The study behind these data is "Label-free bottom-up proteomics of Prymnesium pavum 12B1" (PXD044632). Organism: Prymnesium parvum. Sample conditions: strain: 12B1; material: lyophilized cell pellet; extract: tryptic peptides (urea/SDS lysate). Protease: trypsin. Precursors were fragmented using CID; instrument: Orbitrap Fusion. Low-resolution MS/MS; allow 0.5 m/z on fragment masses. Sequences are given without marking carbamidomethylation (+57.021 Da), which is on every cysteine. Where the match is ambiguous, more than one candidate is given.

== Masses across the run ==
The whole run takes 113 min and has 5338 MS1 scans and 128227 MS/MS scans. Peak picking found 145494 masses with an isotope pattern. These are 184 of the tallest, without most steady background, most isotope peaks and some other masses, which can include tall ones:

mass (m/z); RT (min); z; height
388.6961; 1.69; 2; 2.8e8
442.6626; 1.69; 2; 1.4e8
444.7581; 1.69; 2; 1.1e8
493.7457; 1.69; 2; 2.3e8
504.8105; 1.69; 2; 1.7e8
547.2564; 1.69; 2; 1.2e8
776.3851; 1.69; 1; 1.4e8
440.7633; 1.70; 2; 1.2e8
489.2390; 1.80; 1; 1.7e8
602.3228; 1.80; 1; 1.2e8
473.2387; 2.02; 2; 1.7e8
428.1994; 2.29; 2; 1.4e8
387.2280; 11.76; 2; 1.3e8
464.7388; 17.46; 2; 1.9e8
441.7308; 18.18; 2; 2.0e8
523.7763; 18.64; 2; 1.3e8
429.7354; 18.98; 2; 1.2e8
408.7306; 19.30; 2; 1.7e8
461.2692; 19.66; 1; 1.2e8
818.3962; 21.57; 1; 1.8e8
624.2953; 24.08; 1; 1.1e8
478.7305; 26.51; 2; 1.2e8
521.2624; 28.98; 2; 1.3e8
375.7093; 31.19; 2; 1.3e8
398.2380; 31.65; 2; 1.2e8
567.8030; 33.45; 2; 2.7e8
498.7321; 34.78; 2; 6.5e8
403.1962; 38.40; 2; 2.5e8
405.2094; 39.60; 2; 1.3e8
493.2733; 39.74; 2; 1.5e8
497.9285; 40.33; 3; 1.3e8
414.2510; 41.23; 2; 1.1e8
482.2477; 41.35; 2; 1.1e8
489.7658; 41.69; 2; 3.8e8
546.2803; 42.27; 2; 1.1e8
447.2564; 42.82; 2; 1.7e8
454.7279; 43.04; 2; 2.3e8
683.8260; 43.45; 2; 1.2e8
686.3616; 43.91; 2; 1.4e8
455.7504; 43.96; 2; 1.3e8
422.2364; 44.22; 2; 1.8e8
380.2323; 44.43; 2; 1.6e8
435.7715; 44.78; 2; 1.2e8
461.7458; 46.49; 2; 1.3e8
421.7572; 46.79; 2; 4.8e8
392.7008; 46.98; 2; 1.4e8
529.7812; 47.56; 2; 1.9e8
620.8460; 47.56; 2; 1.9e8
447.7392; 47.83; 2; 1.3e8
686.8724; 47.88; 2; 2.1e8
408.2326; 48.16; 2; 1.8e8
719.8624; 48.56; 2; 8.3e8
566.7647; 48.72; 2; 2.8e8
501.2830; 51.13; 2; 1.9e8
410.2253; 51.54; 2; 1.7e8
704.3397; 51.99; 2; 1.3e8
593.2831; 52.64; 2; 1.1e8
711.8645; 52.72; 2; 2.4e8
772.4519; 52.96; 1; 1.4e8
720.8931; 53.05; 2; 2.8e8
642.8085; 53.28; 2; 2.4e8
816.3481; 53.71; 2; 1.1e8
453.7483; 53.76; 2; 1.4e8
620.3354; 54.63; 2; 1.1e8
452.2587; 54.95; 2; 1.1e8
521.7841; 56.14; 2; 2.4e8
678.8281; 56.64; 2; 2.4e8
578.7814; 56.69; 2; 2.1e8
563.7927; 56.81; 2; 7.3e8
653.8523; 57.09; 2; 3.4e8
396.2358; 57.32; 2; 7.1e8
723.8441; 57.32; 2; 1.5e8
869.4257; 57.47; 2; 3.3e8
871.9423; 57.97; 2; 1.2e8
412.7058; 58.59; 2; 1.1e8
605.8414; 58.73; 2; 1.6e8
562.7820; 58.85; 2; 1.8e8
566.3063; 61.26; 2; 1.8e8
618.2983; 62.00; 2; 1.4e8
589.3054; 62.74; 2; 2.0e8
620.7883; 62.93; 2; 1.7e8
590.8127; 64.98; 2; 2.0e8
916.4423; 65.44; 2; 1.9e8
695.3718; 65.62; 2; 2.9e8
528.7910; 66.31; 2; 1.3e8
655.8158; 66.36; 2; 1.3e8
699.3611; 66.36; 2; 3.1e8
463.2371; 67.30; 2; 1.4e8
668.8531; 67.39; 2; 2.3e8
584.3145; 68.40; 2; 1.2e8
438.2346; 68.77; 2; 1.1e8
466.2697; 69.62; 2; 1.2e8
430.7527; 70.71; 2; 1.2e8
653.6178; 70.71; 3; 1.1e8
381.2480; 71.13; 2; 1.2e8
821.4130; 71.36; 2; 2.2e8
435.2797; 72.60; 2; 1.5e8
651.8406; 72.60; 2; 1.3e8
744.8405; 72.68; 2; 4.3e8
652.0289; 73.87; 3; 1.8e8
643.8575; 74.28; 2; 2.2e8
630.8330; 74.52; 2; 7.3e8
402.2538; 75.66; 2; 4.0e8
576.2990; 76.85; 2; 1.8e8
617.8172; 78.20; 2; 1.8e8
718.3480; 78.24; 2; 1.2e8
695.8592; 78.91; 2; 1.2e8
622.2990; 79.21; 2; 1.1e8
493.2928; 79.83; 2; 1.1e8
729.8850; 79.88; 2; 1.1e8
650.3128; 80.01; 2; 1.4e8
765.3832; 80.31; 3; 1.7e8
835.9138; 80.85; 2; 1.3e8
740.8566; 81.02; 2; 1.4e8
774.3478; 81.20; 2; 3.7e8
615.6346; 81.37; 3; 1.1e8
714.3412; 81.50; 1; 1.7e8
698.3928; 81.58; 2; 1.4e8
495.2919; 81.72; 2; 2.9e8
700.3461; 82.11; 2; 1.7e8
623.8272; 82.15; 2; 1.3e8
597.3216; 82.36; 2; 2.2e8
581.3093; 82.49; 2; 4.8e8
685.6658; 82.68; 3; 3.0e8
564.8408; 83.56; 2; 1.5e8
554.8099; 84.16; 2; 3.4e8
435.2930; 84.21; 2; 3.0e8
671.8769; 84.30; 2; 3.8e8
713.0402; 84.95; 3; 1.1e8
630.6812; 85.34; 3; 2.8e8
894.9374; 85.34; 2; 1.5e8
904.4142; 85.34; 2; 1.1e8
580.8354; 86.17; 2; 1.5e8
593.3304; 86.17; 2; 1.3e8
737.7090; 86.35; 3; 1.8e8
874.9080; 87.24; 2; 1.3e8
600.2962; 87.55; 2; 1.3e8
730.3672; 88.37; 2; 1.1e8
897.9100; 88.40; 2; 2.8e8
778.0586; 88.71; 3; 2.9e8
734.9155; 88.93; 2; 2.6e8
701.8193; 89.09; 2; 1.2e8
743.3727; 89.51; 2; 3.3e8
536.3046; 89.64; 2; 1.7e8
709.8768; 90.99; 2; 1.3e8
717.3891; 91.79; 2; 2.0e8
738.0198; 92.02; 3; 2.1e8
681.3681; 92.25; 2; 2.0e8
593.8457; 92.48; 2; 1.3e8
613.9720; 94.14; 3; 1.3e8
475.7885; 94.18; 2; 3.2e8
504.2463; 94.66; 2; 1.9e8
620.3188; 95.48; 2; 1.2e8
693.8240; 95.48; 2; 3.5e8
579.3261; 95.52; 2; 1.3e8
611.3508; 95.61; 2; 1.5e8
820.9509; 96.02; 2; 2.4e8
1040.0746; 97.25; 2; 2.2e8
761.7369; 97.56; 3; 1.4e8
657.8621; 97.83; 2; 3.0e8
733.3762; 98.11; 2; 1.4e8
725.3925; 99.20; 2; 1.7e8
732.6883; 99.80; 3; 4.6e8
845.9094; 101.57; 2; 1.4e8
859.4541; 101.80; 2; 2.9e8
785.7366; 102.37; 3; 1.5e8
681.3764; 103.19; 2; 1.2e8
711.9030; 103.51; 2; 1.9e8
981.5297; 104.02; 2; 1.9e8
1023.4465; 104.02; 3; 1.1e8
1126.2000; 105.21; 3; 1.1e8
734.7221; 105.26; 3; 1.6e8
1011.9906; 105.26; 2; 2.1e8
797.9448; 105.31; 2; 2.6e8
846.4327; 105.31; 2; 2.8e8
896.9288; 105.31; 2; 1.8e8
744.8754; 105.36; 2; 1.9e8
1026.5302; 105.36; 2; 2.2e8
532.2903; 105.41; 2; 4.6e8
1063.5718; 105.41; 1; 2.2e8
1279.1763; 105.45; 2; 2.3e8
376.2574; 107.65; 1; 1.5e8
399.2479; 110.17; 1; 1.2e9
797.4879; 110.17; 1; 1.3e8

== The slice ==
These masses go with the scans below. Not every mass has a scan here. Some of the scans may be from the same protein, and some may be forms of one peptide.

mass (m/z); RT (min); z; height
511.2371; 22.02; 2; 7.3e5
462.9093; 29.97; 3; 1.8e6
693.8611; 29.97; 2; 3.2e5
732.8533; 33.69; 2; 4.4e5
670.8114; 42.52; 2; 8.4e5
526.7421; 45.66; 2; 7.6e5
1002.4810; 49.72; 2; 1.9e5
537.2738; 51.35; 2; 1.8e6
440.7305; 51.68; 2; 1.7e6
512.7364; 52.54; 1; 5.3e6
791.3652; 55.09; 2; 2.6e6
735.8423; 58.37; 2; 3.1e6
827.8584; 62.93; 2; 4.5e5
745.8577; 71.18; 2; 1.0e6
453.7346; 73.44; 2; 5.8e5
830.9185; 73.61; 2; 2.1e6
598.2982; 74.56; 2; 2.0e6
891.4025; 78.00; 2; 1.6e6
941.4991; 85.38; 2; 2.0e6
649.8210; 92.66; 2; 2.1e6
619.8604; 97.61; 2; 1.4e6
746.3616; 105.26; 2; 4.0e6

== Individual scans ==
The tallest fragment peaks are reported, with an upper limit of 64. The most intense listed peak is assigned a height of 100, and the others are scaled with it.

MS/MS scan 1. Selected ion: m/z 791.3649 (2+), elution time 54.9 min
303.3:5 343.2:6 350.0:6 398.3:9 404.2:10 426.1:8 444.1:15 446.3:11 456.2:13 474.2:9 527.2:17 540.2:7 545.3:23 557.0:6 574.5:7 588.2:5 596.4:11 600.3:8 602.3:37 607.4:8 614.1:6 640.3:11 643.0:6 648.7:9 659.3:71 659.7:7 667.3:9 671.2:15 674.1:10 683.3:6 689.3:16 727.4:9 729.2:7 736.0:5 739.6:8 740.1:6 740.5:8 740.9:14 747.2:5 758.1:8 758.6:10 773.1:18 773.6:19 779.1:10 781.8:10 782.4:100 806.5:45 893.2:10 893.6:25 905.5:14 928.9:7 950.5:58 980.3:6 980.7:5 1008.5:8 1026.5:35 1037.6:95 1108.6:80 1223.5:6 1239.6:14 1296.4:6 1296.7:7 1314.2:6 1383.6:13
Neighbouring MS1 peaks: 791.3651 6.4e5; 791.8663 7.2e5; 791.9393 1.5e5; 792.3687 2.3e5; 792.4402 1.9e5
Fragment ions:
303.3,y3
343.2,b4
404.2,y4
446.3,a5
456.2,b5-18
474.2,b5
527.2,b6-18
545.3,b6
602.3,y6
659.3,y7
689.3,b8
740.9,y16^2
782.4,parent-18^2
806.5,y8
893.6,y9
905.5,b10-18
950.5,y10
980.3,b11
1037.6,y11
1108.6,y12
1239.6,y13
1296.7,y14
1383.6,y15
Peptide matches:
#1 TPSGMASGSFGPTTAGR [secure, 99%]
Protein: fumarate hydratase (AB1Y20_002565, A0AB34J9P3)

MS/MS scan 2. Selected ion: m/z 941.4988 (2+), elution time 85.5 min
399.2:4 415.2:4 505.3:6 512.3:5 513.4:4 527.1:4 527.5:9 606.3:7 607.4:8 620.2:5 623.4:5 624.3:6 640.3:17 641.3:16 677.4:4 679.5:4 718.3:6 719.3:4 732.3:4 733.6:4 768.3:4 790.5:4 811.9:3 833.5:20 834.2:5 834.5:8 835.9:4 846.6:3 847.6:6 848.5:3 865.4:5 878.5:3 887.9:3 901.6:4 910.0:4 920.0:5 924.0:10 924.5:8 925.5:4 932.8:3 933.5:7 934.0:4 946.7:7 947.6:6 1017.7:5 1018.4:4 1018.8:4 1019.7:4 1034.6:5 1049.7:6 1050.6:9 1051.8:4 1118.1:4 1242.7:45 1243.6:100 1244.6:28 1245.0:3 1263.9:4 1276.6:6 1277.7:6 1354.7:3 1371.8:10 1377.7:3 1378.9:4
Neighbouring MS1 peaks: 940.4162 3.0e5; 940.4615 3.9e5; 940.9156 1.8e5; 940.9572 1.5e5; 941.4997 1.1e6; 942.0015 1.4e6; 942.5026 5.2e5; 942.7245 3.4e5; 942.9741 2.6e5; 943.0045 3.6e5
Fragment ions:
505.3,y5
512.3,b5
606.3,y6
623.4,b6-17
640.3,b6
833.5,y8
847.6,b8-18
865.4,b8
1017.7,y10
1049.7,b10
1242.7,y12
1377.7,b13
Peptide matches:
#1 VLLDAQPQAINLTTGDGR [secure, 99%]
Protein: Myosin motor domain-containing protein (AB1Y20_008631, A0AB34IR19)

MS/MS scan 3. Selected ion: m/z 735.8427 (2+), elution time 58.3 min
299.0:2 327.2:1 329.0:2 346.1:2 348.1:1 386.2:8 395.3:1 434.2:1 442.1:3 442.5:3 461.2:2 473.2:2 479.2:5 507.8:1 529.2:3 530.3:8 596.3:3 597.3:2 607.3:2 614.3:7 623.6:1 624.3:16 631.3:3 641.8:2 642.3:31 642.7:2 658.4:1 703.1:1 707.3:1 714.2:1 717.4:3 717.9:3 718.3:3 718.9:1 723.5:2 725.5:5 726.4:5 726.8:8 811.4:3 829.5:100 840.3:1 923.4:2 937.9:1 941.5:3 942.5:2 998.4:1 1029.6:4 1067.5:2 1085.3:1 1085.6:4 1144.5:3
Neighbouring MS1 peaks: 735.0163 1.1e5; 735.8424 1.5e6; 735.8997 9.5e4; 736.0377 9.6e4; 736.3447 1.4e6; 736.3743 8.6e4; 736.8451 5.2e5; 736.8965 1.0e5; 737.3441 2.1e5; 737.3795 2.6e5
Fragment ions:
299.0,a2
386.2,y4
442.1,b3
473.2,y5
529.2,b4
530.3,y6
624.3,b5-18
631.3,y7
642.3,b5
726.8,parent-18^2
811.4,y9-18
829.5,y9
941.5,b8
998.4,b9
1029.6,y11
1067.5,b10-18
1085.6,b10
1144.5,y12
Peptide matches:
#1 YYDSLPTTGSPGGR [secure, 99%]
Protein: fumarate hydratase (AB1Y20_002565, A0AB34J9P3)

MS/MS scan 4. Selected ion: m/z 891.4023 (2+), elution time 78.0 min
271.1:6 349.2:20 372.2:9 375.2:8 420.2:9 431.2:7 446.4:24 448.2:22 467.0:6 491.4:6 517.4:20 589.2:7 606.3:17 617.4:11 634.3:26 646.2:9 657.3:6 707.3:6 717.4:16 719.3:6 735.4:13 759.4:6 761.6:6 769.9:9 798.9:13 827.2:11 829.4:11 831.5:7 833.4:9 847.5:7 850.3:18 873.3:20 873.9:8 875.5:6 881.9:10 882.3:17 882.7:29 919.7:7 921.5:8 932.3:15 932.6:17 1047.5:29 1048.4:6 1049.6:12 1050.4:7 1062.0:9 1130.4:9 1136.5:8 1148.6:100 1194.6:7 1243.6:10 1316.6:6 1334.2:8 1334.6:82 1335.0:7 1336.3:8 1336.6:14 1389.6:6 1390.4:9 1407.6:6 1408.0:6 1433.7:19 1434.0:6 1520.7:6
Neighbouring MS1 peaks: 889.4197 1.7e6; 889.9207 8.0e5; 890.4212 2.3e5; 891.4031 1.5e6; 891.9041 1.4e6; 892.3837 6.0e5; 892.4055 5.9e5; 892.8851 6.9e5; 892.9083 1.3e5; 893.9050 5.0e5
Fragment ions:
349.2,b3
375.2,y3
420.2,a4
431.2,b4-17
446.4,y4
448.2,b4
467.0,y9^2
517.4,y5
606.3,a5
617.4,b5-17
634.3,b5
707.3,a6
717.4,b6-18
735.4,b6
761.6,y7
798.9,y14^2
833.4,b7-17
850.3,b7
875.5,y8
882.7,parent-18^2
932.6,y9
1047.5,y10
1048.4,y10+i
1130.4,y11-18
1136.5,b10
1148.6,y11
1316.6,y12-18
1334.6,y12
1336.6,b12
1389.6,b13-18
1407.6,b13
1433.7,y13
1520.7,b14
Peptide matches:
#1 GQYVWTDGNDEAALSR [secure, 99%]
Protein: fumarate hydratase (AB1Y20_002565, A0AB34J9P3)

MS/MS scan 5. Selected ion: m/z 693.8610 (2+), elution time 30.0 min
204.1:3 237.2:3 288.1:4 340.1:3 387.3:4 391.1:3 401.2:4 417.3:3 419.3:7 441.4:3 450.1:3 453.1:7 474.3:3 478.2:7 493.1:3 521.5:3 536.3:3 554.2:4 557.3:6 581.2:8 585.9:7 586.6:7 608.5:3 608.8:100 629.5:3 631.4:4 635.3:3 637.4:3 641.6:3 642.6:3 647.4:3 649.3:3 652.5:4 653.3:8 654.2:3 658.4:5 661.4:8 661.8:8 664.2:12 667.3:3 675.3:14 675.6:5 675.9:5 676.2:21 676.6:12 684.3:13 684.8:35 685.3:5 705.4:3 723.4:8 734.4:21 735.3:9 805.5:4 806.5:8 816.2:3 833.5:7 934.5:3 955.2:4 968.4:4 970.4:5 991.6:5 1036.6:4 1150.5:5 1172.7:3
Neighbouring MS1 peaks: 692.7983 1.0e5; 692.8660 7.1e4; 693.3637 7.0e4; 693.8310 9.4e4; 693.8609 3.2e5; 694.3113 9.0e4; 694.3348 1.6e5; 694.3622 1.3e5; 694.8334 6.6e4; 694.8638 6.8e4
Fragment ions:
204.1,y2
401.2,y5-18
419.3,y5
536.3,b5-18
554.2,b5
635.3,b6-18
653.3,b6
654.2,b6+i
684.8,parent-18^2
734.4,y8
735.3,y8+i
833.5,y9
968.4,b9
970.4,y10
1172.7,y12
Peptide matches:
#1 LTSDHVTTISAGGK [secure, 99%]
Protein: fumarate hydratase (AB1Y20_002565, A0AB34J9P3)

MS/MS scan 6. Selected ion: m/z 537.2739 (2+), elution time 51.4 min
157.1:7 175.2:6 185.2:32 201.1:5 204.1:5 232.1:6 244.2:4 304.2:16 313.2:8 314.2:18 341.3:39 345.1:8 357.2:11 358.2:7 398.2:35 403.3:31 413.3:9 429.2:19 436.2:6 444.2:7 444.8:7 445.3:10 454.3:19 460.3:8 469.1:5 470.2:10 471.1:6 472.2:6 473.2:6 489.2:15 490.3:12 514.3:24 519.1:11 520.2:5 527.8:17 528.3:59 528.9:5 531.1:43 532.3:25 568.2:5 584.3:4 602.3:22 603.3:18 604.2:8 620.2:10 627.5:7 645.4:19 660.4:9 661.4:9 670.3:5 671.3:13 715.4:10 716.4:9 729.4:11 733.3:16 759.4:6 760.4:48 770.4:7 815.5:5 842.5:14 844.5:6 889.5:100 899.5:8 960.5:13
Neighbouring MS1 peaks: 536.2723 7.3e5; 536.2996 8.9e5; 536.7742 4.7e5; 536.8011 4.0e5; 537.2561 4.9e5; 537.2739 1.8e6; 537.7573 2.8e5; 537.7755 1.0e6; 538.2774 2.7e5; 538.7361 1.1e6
Fragment ions:
175.2,y1
185.2,b2
304.2,y2
314.2,b3
403.3,y3
429.2,b4
445.3,y7^2
514.3,y4-18 or a5
528.3,parent-18^2
532.3,y4
627.5,y5-18
645.4,y5
671.3,b6
760.4,y6
770.4,b7
889.5,y7
899.5,b8
960.5,y8
Peptide matches:
#1 LAEDLEVER [secure, 99%]
Protein: poly(A)-specific ribonuclease (AB1Y20_021264, A0AB34JL14)

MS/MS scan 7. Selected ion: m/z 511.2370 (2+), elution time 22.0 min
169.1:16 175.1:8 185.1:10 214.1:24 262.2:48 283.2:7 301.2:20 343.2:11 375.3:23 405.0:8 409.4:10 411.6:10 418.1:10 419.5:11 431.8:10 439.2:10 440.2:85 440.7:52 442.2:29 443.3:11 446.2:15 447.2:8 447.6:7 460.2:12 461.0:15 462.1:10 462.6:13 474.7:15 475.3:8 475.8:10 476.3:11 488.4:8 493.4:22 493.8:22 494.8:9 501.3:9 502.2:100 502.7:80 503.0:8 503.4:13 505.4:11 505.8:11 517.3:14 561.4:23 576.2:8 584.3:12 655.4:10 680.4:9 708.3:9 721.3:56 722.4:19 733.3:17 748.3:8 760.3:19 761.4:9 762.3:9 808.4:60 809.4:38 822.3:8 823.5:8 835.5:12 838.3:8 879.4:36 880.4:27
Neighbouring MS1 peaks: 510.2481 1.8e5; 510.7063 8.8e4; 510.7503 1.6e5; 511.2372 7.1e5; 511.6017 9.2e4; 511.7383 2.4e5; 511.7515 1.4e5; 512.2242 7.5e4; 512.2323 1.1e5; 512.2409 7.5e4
Fragment ions:
175.1,y1
214.1,b3
262.2,y2
283.2,b4-18
301.2,b4
375.3,y3
405.0,y7^2
440.2,y8^2
446.2,y4
502.2,parent-18^2
561.4,y5
576.2,b6
721.3,y6
722.4,y6+i
760.3,b8
761.4,b8+i
808.4,y7
809.4,y7+i
879.4,y8
Peptide matches:
#1 AAASCDALSR [secure, 99%]
Protein: Myosin motor domain-containing protein (AB1Y20_008631, A0AB34IR19)

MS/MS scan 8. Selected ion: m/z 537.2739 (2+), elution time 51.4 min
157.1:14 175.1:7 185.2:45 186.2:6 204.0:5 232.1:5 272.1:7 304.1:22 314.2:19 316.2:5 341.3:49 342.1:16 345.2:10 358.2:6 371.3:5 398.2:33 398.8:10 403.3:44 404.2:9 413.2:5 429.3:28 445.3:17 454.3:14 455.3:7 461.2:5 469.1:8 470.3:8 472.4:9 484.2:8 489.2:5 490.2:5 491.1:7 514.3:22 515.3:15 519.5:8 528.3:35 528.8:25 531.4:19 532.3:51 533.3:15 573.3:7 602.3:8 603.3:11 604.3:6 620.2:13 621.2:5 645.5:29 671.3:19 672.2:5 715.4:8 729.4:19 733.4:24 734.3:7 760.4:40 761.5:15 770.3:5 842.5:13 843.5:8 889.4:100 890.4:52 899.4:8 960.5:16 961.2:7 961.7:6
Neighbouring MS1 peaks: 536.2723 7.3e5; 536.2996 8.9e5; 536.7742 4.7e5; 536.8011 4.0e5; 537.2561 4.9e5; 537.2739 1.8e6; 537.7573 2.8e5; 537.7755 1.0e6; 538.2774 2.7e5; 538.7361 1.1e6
Same precursor as scan 6 and at about the same time. Recurring here: scan 6's y2, y3, y4, y5, y6, y7, y7^2 and y8.
Fragment ions:
157.1,y1-18 or a2
175.1,y1
185.2,b2
304.1,y2
314.2,b3
403.3,y3
404.2,y3+i
429.3,b4
445.3,y7^2
514.3,y4-18 or a5
528.3,parent-18^2
532.3,y4
533.3,y4+i
645.5,y5
671.3,b6
672.2,b6+i
760.4,y6
761.5,y6+i
770.3,b7
889.4,y7
890.4,y7+i
899.4,b8
960.5,y8
Peptide matches:
#1 LAEDLEVER [secure, 99%]
Protein: poly(A)-specific ribonuclease (AB1Y20_021264, A0AB34JL14)

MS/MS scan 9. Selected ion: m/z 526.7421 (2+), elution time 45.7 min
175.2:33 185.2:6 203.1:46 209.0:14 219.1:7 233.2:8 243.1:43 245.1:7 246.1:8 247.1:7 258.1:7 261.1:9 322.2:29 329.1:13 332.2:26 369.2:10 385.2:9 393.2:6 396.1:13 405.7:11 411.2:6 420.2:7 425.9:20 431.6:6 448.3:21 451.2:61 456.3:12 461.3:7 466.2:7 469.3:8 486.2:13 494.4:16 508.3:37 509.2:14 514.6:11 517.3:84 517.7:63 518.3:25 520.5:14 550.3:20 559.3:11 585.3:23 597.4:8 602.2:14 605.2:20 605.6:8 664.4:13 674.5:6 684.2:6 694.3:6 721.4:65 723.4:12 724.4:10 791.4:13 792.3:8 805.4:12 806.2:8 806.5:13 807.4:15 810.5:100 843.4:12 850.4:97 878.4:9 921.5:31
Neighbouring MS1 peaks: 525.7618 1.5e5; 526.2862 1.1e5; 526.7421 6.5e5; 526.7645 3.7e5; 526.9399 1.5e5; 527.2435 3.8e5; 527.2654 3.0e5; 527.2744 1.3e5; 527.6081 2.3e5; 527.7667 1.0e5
Fragment ions:
175.2,y1
185.2,b2-18
203.1,b2
322.2,y2
332.2,b3
425.9,y7^2
451.2,y3
461.3,y8^2
486.2,b5-17
517.3,parent-18^2
550.3,y4
585.3,b6-17
602.2,b6
664.4,y5
721.4,y6
850.4,y7
878.4,b8
921.5,y8
Peptide matches:
#1 MAEGNVEFR [secure, 99%]
Protein: PDZ domain-containing protein (AB1Y20_003528, A0AB34J4W2)

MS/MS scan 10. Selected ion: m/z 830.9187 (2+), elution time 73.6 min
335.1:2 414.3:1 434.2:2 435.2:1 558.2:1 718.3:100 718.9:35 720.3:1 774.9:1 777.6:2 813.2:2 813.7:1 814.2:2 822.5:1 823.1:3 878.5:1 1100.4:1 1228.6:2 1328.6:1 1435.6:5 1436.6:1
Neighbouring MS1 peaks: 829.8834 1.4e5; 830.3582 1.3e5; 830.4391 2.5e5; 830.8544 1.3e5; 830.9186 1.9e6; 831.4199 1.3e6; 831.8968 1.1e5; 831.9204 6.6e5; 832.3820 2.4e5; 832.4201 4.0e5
Fragment ions:
335.1,y3
434.2,y4
718.3,y14^2
Peptide matches:
#1 ILPGCQDTGTAIVMGK [uncertain, 60%]
Protein: fumarate hydratase (AB1Y20_002565, A0AB34J9P3), if the peptide is right

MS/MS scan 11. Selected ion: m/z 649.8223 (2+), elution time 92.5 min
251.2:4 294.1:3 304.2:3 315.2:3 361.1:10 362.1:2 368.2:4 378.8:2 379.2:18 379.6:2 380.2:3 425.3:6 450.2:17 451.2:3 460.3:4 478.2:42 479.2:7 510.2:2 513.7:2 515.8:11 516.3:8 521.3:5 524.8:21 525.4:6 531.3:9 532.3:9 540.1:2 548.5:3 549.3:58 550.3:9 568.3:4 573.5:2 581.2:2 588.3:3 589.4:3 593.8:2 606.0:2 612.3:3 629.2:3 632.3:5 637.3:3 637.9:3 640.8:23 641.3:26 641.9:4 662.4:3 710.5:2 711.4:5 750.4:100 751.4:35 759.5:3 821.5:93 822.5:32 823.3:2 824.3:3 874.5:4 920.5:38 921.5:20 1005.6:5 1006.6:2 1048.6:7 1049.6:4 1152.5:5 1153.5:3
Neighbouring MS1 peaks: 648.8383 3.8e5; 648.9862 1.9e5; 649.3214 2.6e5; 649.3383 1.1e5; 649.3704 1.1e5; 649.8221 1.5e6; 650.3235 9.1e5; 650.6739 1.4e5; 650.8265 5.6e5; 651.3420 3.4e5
Fragment ions:
251.2,b2
294.1,y2
361.1,b3-18
379.2,b3
425.3,y3
450.2,a4
460.3,b4-18
478.2,b4
479.2,b4+i
515.8,y9-18^2
521.3,a5
524.8,y9^2
531.3,b5-18
549.3,b5
550.3,b5+i
568.3,y10^2
629.2,b6-17
640.8,parent-18^2
750.4,y6
751.4,y6+i
759.5,b7
821.5,y7
822.5,y7+i
874.5,b8
920.5,y8
921.5,y8+i
1005.6,b9
1006.6,b9+i
1048.6,y9
1049.6,y9+i
1152.5,b10
1153.5,b10+i
Peptide matches:
#1 YSQVAPLDMFK [secure, 99%]
Protein: fumarate hydratase (AB1Y20_002565, A0AB34J9P3)

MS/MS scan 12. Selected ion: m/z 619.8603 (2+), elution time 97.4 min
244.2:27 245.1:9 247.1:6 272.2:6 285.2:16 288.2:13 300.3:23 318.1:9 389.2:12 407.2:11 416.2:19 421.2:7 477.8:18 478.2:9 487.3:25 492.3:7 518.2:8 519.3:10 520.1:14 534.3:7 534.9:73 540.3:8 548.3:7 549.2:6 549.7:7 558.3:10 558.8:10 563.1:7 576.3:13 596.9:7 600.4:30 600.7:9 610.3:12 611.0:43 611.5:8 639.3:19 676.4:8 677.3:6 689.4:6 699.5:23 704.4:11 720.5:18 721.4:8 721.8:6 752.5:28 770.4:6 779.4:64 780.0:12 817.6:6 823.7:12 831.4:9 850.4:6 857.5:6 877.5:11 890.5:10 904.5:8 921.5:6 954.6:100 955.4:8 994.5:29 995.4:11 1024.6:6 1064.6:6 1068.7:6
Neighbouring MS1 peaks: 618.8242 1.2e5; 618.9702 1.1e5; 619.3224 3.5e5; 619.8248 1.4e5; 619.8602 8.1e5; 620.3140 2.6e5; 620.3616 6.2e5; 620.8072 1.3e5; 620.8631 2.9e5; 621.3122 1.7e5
Fragment ions:
285.2,b3
288.2,y2
416.2,y3
477.8,y9^2
487.3,y4
534.9,y10^2
540.3,b6
600.4,y5
611.0,parent-18^2
639.3,b7
699.5,y6
752.5,b8
770.4,y7
857.5,y8
954.6,y9
955.4,y9+i
1064.6,b11
1068.7,y10
Peptide matches:
#1 GINPSAVLAQLR [secure, 99%]
Protein: Cation efflux protein transmembrane domain-containing protein (AB1Y20_010801, A0AB34IQI1)

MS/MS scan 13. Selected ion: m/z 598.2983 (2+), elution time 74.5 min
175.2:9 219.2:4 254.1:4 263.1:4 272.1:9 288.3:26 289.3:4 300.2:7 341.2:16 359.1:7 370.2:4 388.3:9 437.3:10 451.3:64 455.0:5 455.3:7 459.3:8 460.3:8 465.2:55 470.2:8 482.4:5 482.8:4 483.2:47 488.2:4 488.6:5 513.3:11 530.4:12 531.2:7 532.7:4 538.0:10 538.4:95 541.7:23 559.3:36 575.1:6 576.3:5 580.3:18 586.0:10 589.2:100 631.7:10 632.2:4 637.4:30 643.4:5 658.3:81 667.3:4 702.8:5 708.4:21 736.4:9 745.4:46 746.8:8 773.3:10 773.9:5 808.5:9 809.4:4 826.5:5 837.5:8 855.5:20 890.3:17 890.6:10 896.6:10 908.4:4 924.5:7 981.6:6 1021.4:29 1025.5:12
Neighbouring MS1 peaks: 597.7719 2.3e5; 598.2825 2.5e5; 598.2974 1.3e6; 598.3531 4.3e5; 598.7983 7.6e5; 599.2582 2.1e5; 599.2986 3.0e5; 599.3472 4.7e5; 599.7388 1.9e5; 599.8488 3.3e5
Fragment ions:
175.2,y1
254.1,b3-18
272.1,b3
288.3,y2
341.2,b4-18
359.1,b4
451.3,y3
470.2,b5-18
488.2,b5
538.4,y4
541.7,y10^2
559.3,b6
589.2,parent-18^2
637.4,y5
658.3,b7
708.4,y6
745.4,b8
837.5,y7
908.4,b9
924.5,y8
981.6,y9
1021.4,b10
Peptide matches:
#1 (ac)-ATGSEAVSYIR [secure, 99%]
Protein: poly(A)-specific ribonuclease (AB1Y20_021264, A0AB34JL14)

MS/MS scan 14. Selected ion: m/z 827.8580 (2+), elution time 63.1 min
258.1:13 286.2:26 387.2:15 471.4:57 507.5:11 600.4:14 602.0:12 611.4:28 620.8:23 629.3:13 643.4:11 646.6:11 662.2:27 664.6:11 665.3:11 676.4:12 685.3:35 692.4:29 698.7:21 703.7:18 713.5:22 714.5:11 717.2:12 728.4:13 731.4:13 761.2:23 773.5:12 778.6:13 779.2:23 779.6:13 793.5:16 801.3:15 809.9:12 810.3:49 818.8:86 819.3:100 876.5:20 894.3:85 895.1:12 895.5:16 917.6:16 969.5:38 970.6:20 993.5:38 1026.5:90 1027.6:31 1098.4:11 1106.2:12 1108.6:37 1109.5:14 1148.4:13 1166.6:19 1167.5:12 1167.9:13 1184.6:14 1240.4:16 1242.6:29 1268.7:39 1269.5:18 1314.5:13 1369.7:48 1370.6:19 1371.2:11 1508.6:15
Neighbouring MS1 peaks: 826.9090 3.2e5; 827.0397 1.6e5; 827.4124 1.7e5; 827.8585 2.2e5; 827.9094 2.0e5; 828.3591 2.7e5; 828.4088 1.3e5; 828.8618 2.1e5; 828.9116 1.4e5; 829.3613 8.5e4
Fragment ions:
258.1,a2
286.2,b2
387.2,b3
507.5,y4
662.2,b5
685.3,y12^2
692.4,y6
761.2,b6
778.6,y13^2
779.2,y7
819.3,parent-18^2
876.5,b7 or y8-18
894.3,y8
993.5,y9
1108.6,y10
1109.5,y10+i
1148.4,b10
1268.7,y11
1269.5,y11+i
1369.7,y12
1370.6,y12+i
1508.6,b13
Peptide matches:
#1 VWTCDVDSGQCSLK [secure, 99%]
Protein: Fibronectin type-III domain-containing protein (AB1Y20_005573, A0AB34J559)

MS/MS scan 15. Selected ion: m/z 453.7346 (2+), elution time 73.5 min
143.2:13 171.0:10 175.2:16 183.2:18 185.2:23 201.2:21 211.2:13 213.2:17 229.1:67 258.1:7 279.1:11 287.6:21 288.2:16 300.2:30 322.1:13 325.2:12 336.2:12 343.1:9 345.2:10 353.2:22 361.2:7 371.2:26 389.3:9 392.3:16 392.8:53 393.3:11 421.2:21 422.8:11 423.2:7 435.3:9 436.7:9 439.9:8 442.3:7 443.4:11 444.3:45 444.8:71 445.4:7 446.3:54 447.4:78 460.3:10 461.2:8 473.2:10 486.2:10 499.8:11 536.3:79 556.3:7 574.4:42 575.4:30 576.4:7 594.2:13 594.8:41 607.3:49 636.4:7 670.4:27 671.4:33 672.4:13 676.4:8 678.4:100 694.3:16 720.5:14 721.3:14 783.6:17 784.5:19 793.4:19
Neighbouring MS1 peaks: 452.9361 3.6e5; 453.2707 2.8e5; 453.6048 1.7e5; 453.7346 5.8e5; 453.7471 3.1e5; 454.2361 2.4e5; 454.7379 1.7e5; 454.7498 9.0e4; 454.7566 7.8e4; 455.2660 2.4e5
Fragment ions:
175.2,y1
201.2,a2
211.2,b2-18
229.1,b2
300.2,b3
322.1,y2
353.2,b4-18
371.2,b4
421.2,y3
444.8,parent-18^2
486.2,b5
536.3,y4
607.3,y5
678.4,y6
793.4,y7
Peptide matches:
#1 LDAADVFR [secure, 99%]
Protein: Myosin motor domain-containing protein (AB1Y20_008631, A0AB34IR19)

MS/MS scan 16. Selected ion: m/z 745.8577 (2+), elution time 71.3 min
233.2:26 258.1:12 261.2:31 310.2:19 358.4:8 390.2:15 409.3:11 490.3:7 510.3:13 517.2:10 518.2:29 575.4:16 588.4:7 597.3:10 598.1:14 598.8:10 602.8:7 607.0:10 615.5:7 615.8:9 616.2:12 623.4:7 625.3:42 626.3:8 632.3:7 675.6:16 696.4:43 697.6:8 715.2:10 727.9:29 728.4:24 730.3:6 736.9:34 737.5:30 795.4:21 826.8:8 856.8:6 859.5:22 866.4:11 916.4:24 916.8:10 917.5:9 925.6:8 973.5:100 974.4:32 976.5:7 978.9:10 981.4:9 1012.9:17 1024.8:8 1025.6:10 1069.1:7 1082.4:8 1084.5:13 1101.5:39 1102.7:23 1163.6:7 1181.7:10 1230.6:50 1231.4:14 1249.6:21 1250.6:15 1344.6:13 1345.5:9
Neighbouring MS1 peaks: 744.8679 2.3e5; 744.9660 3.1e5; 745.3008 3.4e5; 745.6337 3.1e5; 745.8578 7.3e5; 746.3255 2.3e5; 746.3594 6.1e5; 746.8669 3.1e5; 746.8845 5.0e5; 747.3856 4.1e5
Fragment ions:
233.2,a2
261.2,b2
310.2,y2
390.2,b3
409.3,y3
490.3,a4
510.3,y4
518.2,b4
575.4,b5
615.8,y11^2
625.3,y5
626.3,y5+i
632.3,b6
696.4,y6
736.9,parent-18^2
795.4,b7
859.5,y7
866.4,b8
916.4,y8
973.5,y9
974.4,y9+i
981.4,b9
1082.4,b10
1084.5,y10-17
1101.5,y10
1102.7,y10+i
1163.6,b11-18
1181.7,b11
1230.6,y11
1231.4,y11+i
1344.6,b12
1345.5,b12+i
Peptide matches:
#1 FLEQGGYADTVYK [secure, 99%]
Protein: Myosin motor domain-containing protein (AB1Y20_008631, A0AB34IR19)

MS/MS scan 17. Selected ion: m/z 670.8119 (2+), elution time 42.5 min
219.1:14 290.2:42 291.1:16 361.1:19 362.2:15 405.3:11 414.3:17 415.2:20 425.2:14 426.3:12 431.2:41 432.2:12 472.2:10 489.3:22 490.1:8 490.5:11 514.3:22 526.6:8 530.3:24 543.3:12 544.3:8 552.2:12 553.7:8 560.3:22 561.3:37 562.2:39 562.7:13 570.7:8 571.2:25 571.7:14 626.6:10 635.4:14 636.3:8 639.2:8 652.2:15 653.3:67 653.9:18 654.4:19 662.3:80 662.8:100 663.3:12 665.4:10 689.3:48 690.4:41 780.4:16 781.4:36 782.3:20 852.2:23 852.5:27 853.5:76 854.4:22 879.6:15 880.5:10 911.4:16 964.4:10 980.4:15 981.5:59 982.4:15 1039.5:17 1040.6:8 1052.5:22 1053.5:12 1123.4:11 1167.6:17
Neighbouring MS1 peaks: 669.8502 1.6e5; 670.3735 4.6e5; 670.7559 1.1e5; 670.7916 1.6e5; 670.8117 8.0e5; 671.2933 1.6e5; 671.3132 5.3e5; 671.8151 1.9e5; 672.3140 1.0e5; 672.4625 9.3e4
Fragment ions:
219.1,b2
290.2,b3
361.1,b4
431.2,y3
432.2,y3+i
472.2,b5-17
489.3,b5
490.1,b5+i
526.6,y8^2
543.3,y4-17
560.3,y4
562.2,y9^2
635.4,y10^2 or b6-17
652.2,b6
662.3,parent-18^2
689.3,y5
781.4,b7
782.3,b7+i
852.5,y6
980.4,y7
Peptide matches:
#1 AFAAQYEEQQR [secure, 99%]
Protein: Myosin motor domain-containing protein (AB1Y20_008631, A0AB34IR19)

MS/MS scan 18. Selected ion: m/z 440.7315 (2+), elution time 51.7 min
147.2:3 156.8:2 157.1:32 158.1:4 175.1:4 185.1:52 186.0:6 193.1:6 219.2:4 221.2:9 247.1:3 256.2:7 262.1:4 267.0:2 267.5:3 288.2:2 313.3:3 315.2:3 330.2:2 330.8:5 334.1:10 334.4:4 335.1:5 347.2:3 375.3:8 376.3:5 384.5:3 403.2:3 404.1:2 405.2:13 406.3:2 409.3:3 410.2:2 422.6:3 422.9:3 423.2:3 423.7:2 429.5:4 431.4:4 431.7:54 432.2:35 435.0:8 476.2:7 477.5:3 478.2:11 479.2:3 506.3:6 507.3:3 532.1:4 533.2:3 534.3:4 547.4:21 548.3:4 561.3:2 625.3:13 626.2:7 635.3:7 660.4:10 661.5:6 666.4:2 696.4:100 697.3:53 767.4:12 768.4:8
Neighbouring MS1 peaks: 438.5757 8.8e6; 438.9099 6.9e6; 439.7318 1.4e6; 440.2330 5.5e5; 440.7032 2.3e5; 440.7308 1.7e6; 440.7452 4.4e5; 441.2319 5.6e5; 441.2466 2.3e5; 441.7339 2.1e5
Fragment ions:
147.2,y1
157.1,a2
185.1,b2
256.2,b3
330.2,y3-17
347.2,y3
375.3,a4 or y7-18^2
403.2,b4
431.7,parent-18^2
478.2,y4
479.2,y4+i
534.3,b5
625.3,y5
626.2,y5+i
696.4,y6
697.3,y6+i
767.4,y7
Peptide matches:
#1 LAAFMAEK [secure, 98%]
Protein: fumarate hydratase (AB1Y20_002565, A0AB34J9P3)

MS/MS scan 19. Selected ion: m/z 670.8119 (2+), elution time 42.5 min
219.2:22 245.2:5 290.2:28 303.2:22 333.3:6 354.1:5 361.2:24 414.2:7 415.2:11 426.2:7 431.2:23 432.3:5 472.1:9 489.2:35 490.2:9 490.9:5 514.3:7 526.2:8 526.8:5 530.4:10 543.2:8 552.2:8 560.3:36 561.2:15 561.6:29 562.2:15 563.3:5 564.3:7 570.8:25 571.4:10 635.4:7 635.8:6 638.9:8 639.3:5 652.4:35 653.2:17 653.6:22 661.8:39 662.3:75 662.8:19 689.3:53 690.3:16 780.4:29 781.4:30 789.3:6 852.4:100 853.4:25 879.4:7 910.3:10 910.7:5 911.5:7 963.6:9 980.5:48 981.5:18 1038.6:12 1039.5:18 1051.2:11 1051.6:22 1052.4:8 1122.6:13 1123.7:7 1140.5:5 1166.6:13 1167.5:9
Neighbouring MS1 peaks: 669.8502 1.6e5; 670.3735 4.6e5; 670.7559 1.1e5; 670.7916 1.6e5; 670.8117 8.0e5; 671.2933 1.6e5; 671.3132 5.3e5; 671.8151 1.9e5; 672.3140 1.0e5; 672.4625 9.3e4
The same precursor as scan 17 and at about the same time. Recurring here: that scan's b6, b7, y3, y4, y5, y6, y7 and y8^2.
Fragment ions:
219.2,b2
290.2,b3
303.2,y2
333.3,a4
361.2,b4
414.2,y3-17
431.2,y3
432.3,y3+i
472.1,b5-17
489.2,b5
490.2,b5+i
490.9,y7^2
526.2,y8^2
543.2,y4-17
560.3,y4
561.2,y4+i
652.4,b6
662.3,parent-18^2
689.3,y5
690.3,y5+i
781.4,b7
852.4,y6
853.4,y6+i
910.3,b8
980.5,y7
981.5,y7+i
1038.6,b9
1051.6,y8
1122.6,y9
1123.7,y9+i
1166.6,b10
1167.5,b10+i
Peptide matches:
#1 AFAAQYEEQQR [secure, 99%]
Protein: Myosin motor domain-containing protein (AB1Y20_008631, A0AB34IR19)

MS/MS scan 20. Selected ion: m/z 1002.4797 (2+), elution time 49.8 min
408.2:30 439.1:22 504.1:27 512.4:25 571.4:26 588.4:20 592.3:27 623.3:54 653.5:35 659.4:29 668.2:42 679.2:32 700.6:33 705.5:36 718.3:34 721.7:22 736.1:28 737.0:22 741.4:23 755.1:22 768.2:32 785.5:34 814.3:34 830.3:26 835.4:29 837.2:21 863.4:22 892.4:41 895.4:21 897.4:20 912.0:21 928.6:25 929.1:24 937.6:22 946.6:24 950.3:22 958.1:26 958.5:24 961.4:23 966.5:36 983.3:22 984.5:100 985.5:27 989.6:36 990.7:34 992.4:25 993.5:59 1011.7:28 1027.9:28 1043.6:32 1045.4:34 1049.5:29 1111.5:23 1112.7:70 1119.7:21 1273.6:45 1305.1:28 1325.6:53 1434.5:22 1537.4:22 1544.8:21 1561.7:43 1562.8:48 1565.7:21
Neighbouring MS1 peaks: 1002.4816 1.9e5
Fragment ions:
571.4,b6
814.3,b8
835.4,y9
892.4,y10
993.5,parent-18^2
1112.7,b11
1119.7,y12
1561.7,y16
1562.8,y16+i
Peptide matches:
#1 SNAAVQENANLGGGGSIETSK [probable, 90%]
Protein: Myosin motor domain-containing protein (AB1Y20_008631, A0AB34IR19)

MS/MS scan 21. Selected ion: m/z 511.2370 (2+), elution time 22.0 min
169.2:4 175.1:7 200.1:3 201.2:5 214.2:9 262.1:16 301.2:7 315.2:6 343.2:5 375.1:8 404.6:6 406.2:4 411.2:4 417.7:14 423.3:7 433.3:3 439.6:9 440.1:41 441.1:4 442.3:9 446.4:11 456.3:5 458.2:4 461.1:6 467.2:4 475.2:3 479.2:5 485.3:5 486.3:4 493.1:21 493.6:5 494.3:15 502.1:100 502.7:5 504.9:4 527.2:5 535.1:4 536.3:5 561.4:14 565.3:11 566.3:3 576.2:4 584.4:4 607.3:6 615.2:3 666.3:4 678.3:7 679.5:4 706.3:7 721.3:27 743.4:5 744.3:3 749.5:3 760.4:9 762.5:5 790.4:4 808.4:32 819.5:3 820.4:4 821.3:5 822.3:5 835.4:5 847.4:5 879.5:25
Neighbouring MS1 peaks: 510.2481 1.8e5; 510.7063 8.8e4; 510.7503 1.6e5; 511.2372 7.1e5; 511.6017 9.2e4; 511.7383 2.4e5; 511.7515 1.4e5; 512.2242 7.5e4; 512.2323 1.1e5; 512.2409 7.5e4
The same precursor as scan 7 and at about the same time. Recurring here: scan 7's y2, y3, y4, y5, y6, y7, y8 and y8^2.
Fragment ions:
175.1,y1
214.2,b3
262.1,y2
301.2,b4
375.1,y3
440.1,y8^2
446.4,y4
461.1,b5
502.1,parent-18^2
561.4,y5
576.2,b6
721.3,y6
760.4,b8
790.4,y7-18
808.4,y7
847.4,b9
879.5,y8
Peptide matches:
#1 AAASCDALSR [secure, 99%]
Protein: Myosin motor domain-containing protein (AB1Y20_008631, A0AB34IR19)

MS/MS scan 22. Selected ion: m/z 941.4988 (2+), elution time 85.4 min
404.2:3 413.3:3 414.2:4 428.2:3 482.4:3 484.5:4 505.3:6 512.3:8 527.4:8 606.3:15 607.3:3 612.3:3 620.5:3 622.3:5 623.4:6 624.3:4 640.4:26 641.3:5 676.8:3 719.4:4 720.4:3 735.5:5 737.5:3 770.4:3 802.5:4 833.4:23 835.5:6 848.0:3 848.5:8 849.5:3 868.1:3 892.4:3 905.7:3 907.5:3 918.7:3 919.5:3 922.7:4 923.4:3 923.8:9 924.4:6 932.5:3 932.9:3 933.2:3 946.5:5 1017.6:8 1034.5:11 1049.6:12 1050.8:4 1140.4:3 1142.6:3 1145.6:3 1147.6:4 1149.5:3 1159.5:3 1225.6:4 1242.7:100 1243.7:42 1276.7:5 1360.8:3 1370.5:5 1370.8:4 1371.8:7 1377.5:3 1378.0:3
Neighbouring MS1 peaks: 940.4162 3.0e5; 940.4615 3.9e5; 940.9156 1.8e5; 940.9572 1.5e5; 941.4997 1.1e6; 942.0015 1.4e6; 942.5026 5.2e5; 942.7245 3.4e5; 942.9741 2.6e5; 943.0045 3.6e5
The same precursor as scan 2 and at about the same time. Recurring here: that scan's b5, b6, b10, y5, y6, y8, y10 and y12.
Fragment ions:
404.2,y4
413.3,a4
505.3,y5
512.3,b5
606.3,y6
607.3,y6+i
612.3,a6
622.3,b6-18
623.4,b6-17
640.4,b6
641.3,b6+i
737.5,b7
833.4,y8
835.5,y16^2
848.5,b8-17
849.5,b8-17+i
919.5,b9-17
946.5,y9
1017.6,y10
1049.6,b10
1050.8,b10+i
1242.7,y12
1243.7,y12+i
1276.7,b12
1360.8,b13-17
1370.8,y13
Peptide matches:
#1 VLLDAQPQAINLTTGDGR [secure, 99%]
Protein: Myosin motor domain-containing protein (AB1Y20_008631, A0AB34IR19)

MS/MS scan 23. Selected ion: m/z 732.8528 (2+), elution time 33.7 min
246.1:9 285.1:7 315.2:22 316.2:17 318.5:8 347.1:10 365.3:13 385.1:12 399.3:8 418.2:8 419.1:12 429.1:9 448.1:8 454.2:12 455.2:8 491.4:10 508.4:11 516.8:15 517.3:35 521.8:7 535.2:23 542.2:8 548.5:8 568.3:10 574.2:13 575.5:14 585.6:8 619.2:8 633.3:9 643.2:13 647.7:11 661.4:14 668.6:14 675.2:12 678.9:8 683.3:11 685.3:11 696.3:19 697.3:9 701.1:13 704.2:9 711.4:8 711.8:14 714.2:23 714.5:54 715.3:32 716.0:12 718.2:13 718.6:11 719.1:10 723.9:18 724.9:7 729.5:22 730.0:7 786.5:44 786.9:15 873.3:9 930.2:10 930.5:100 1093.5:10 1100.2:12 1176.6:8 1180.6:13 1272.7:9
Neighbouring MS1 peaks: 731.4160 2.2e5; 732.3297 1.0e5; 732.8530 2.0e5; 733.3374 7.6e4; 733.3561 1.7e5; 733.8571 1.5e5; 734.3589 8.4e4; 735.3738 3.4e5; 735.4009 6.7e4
Fragment ions:
246.1,y2
285.1,b3
347.1,y3
365.3,y7^2
448.1,y4
517.3,b5-18
535.2,y5 or b5
574.2,b6-18
661.4,b7-18
711.4,y7-18
723.9,parent-18^2
729.5,y7
786.5,y8
930.5,y10
1093.5,y11
1180.6,y12
1272.7,b14-18
Peptide matches:
#1 AVNSYGSGPPSTTAR [secure, 99%]
Protein: Fibronectin type-III domain-containing protein (AB1Y20_005573, A0AB34J559)

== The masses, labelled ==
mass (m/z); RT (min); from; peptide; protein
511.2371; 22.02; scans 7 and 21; AAASCDALSR; Myosin motor domain-containing protein (A0AB34IR19)
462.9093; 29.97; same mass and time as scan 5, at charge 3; LTSDHVTTISAGGK; fumarate hydratase (A0AB34J9P3)
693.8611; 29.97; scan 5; LTSDHVTTISAGGK; fumarate hydratase (A0AB34J9P3)
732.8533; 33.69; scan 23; AVNSYGSGPPSTTAR; Fibronectin type-III domain-containing protein (A0AB34J559)
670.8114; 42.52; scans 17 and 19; AFAAQYEEQQR; Myosin motor domain-containing protein (A0AB34IR19)
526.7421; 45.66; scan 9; MAEGNVEFR; PDZ domain-containing protein (A0AB34J4W2)
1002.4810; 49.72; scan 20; SNAAVQENANLGGGGSIETSK; Myosin motor domain-containing protein (A0AB34IR19)
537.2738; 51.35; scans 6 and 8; LAEDLEVER; poly(A)-specific ribonuclease (A0AB34JL14)
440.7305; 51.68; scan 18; LAAFMAEK; fumarate hydratase (A0AB34J9P3)
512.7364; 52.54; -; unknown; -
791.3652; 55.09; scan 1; TPSGMASGSFGPTTAGR; fumarate hydratase (A0AB34J9P3)
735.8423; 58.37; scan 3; YYDSLPTTGSPGGR; fumarate hydratase (A0AB34J9P3)
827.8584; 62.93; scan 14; VWTCDVDSGQCSLK; Fibronectin type-III domain-containing protein (A0AB34J559)
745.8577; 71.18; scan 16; FLEQGGYADTVYK; Myosin motor domain-containing protein (A0AB34IR19)
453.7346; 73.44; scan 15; LDAADVFR; Myosin motor domain-containing protein (A0AB34IR19)
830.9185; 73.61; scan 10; ILPGCQDTGTAIVMGK (uncertain); fumarate hydratase (A0AB34J9P3), if the peptide is right
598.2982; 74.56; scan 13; (ac)-ATGSEAVSYIR; poly(A)-specific ribonuclease (A0AB34JL14)
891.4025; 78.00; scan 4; GQYVWTDGNDEAALSR; fumarate hydratase (A0AB34J9P3)
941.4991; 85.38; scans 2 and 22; VLLDAQPQAINLTTGDGR; Myosin motor domain-containing protein (A0AB34IR19)
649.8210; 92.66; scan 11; YSQVAPLDMFK; fumarate hydratase (A0AB34J9P3)
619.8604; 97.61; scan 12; GINPSAVLAQLR; Cation efflux protein transmembrane domain-containing protein (A0AB34IQI1)
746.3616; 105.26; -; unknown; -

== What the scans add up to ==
- Scans 1, 3, 4, 5, 11 and 18: 6 peptides of fumarate hydratase (AB1Y20_002565, A0AB34J9P3). These scans cover residues 46-59, 140-155, 168-178, 230-237, 274-287 and 449-465 of its 564 residues. Scan 10 may belong here too.
- Scans 2, 7, 15, 16, 17, 19, 20, 21 and 22: 6 peptides of Myosin motor domain-containing protein (AB1Y20_008631, A0AB34IR19). These scans cover residues 186-206, 416-425, 1454-1464, 1490-1497, 1510-1522 and 1600-1617 of its 1731 residues.
- Scans 6, 8 and 13: 2 peptides of poly(A)-specific ribonuclease (AB1Y20_021264, A0AB34JL14). These scans cover residues 2-12 and 211-219 of its 284 residues.
- Scans 14 and 23: 2 peptides of Fibronectin type-III domain-containing protein (AB1Y20_005573, A0AB34J559). These scans cover residues 717-731 and 975-988 of its 1520 residues.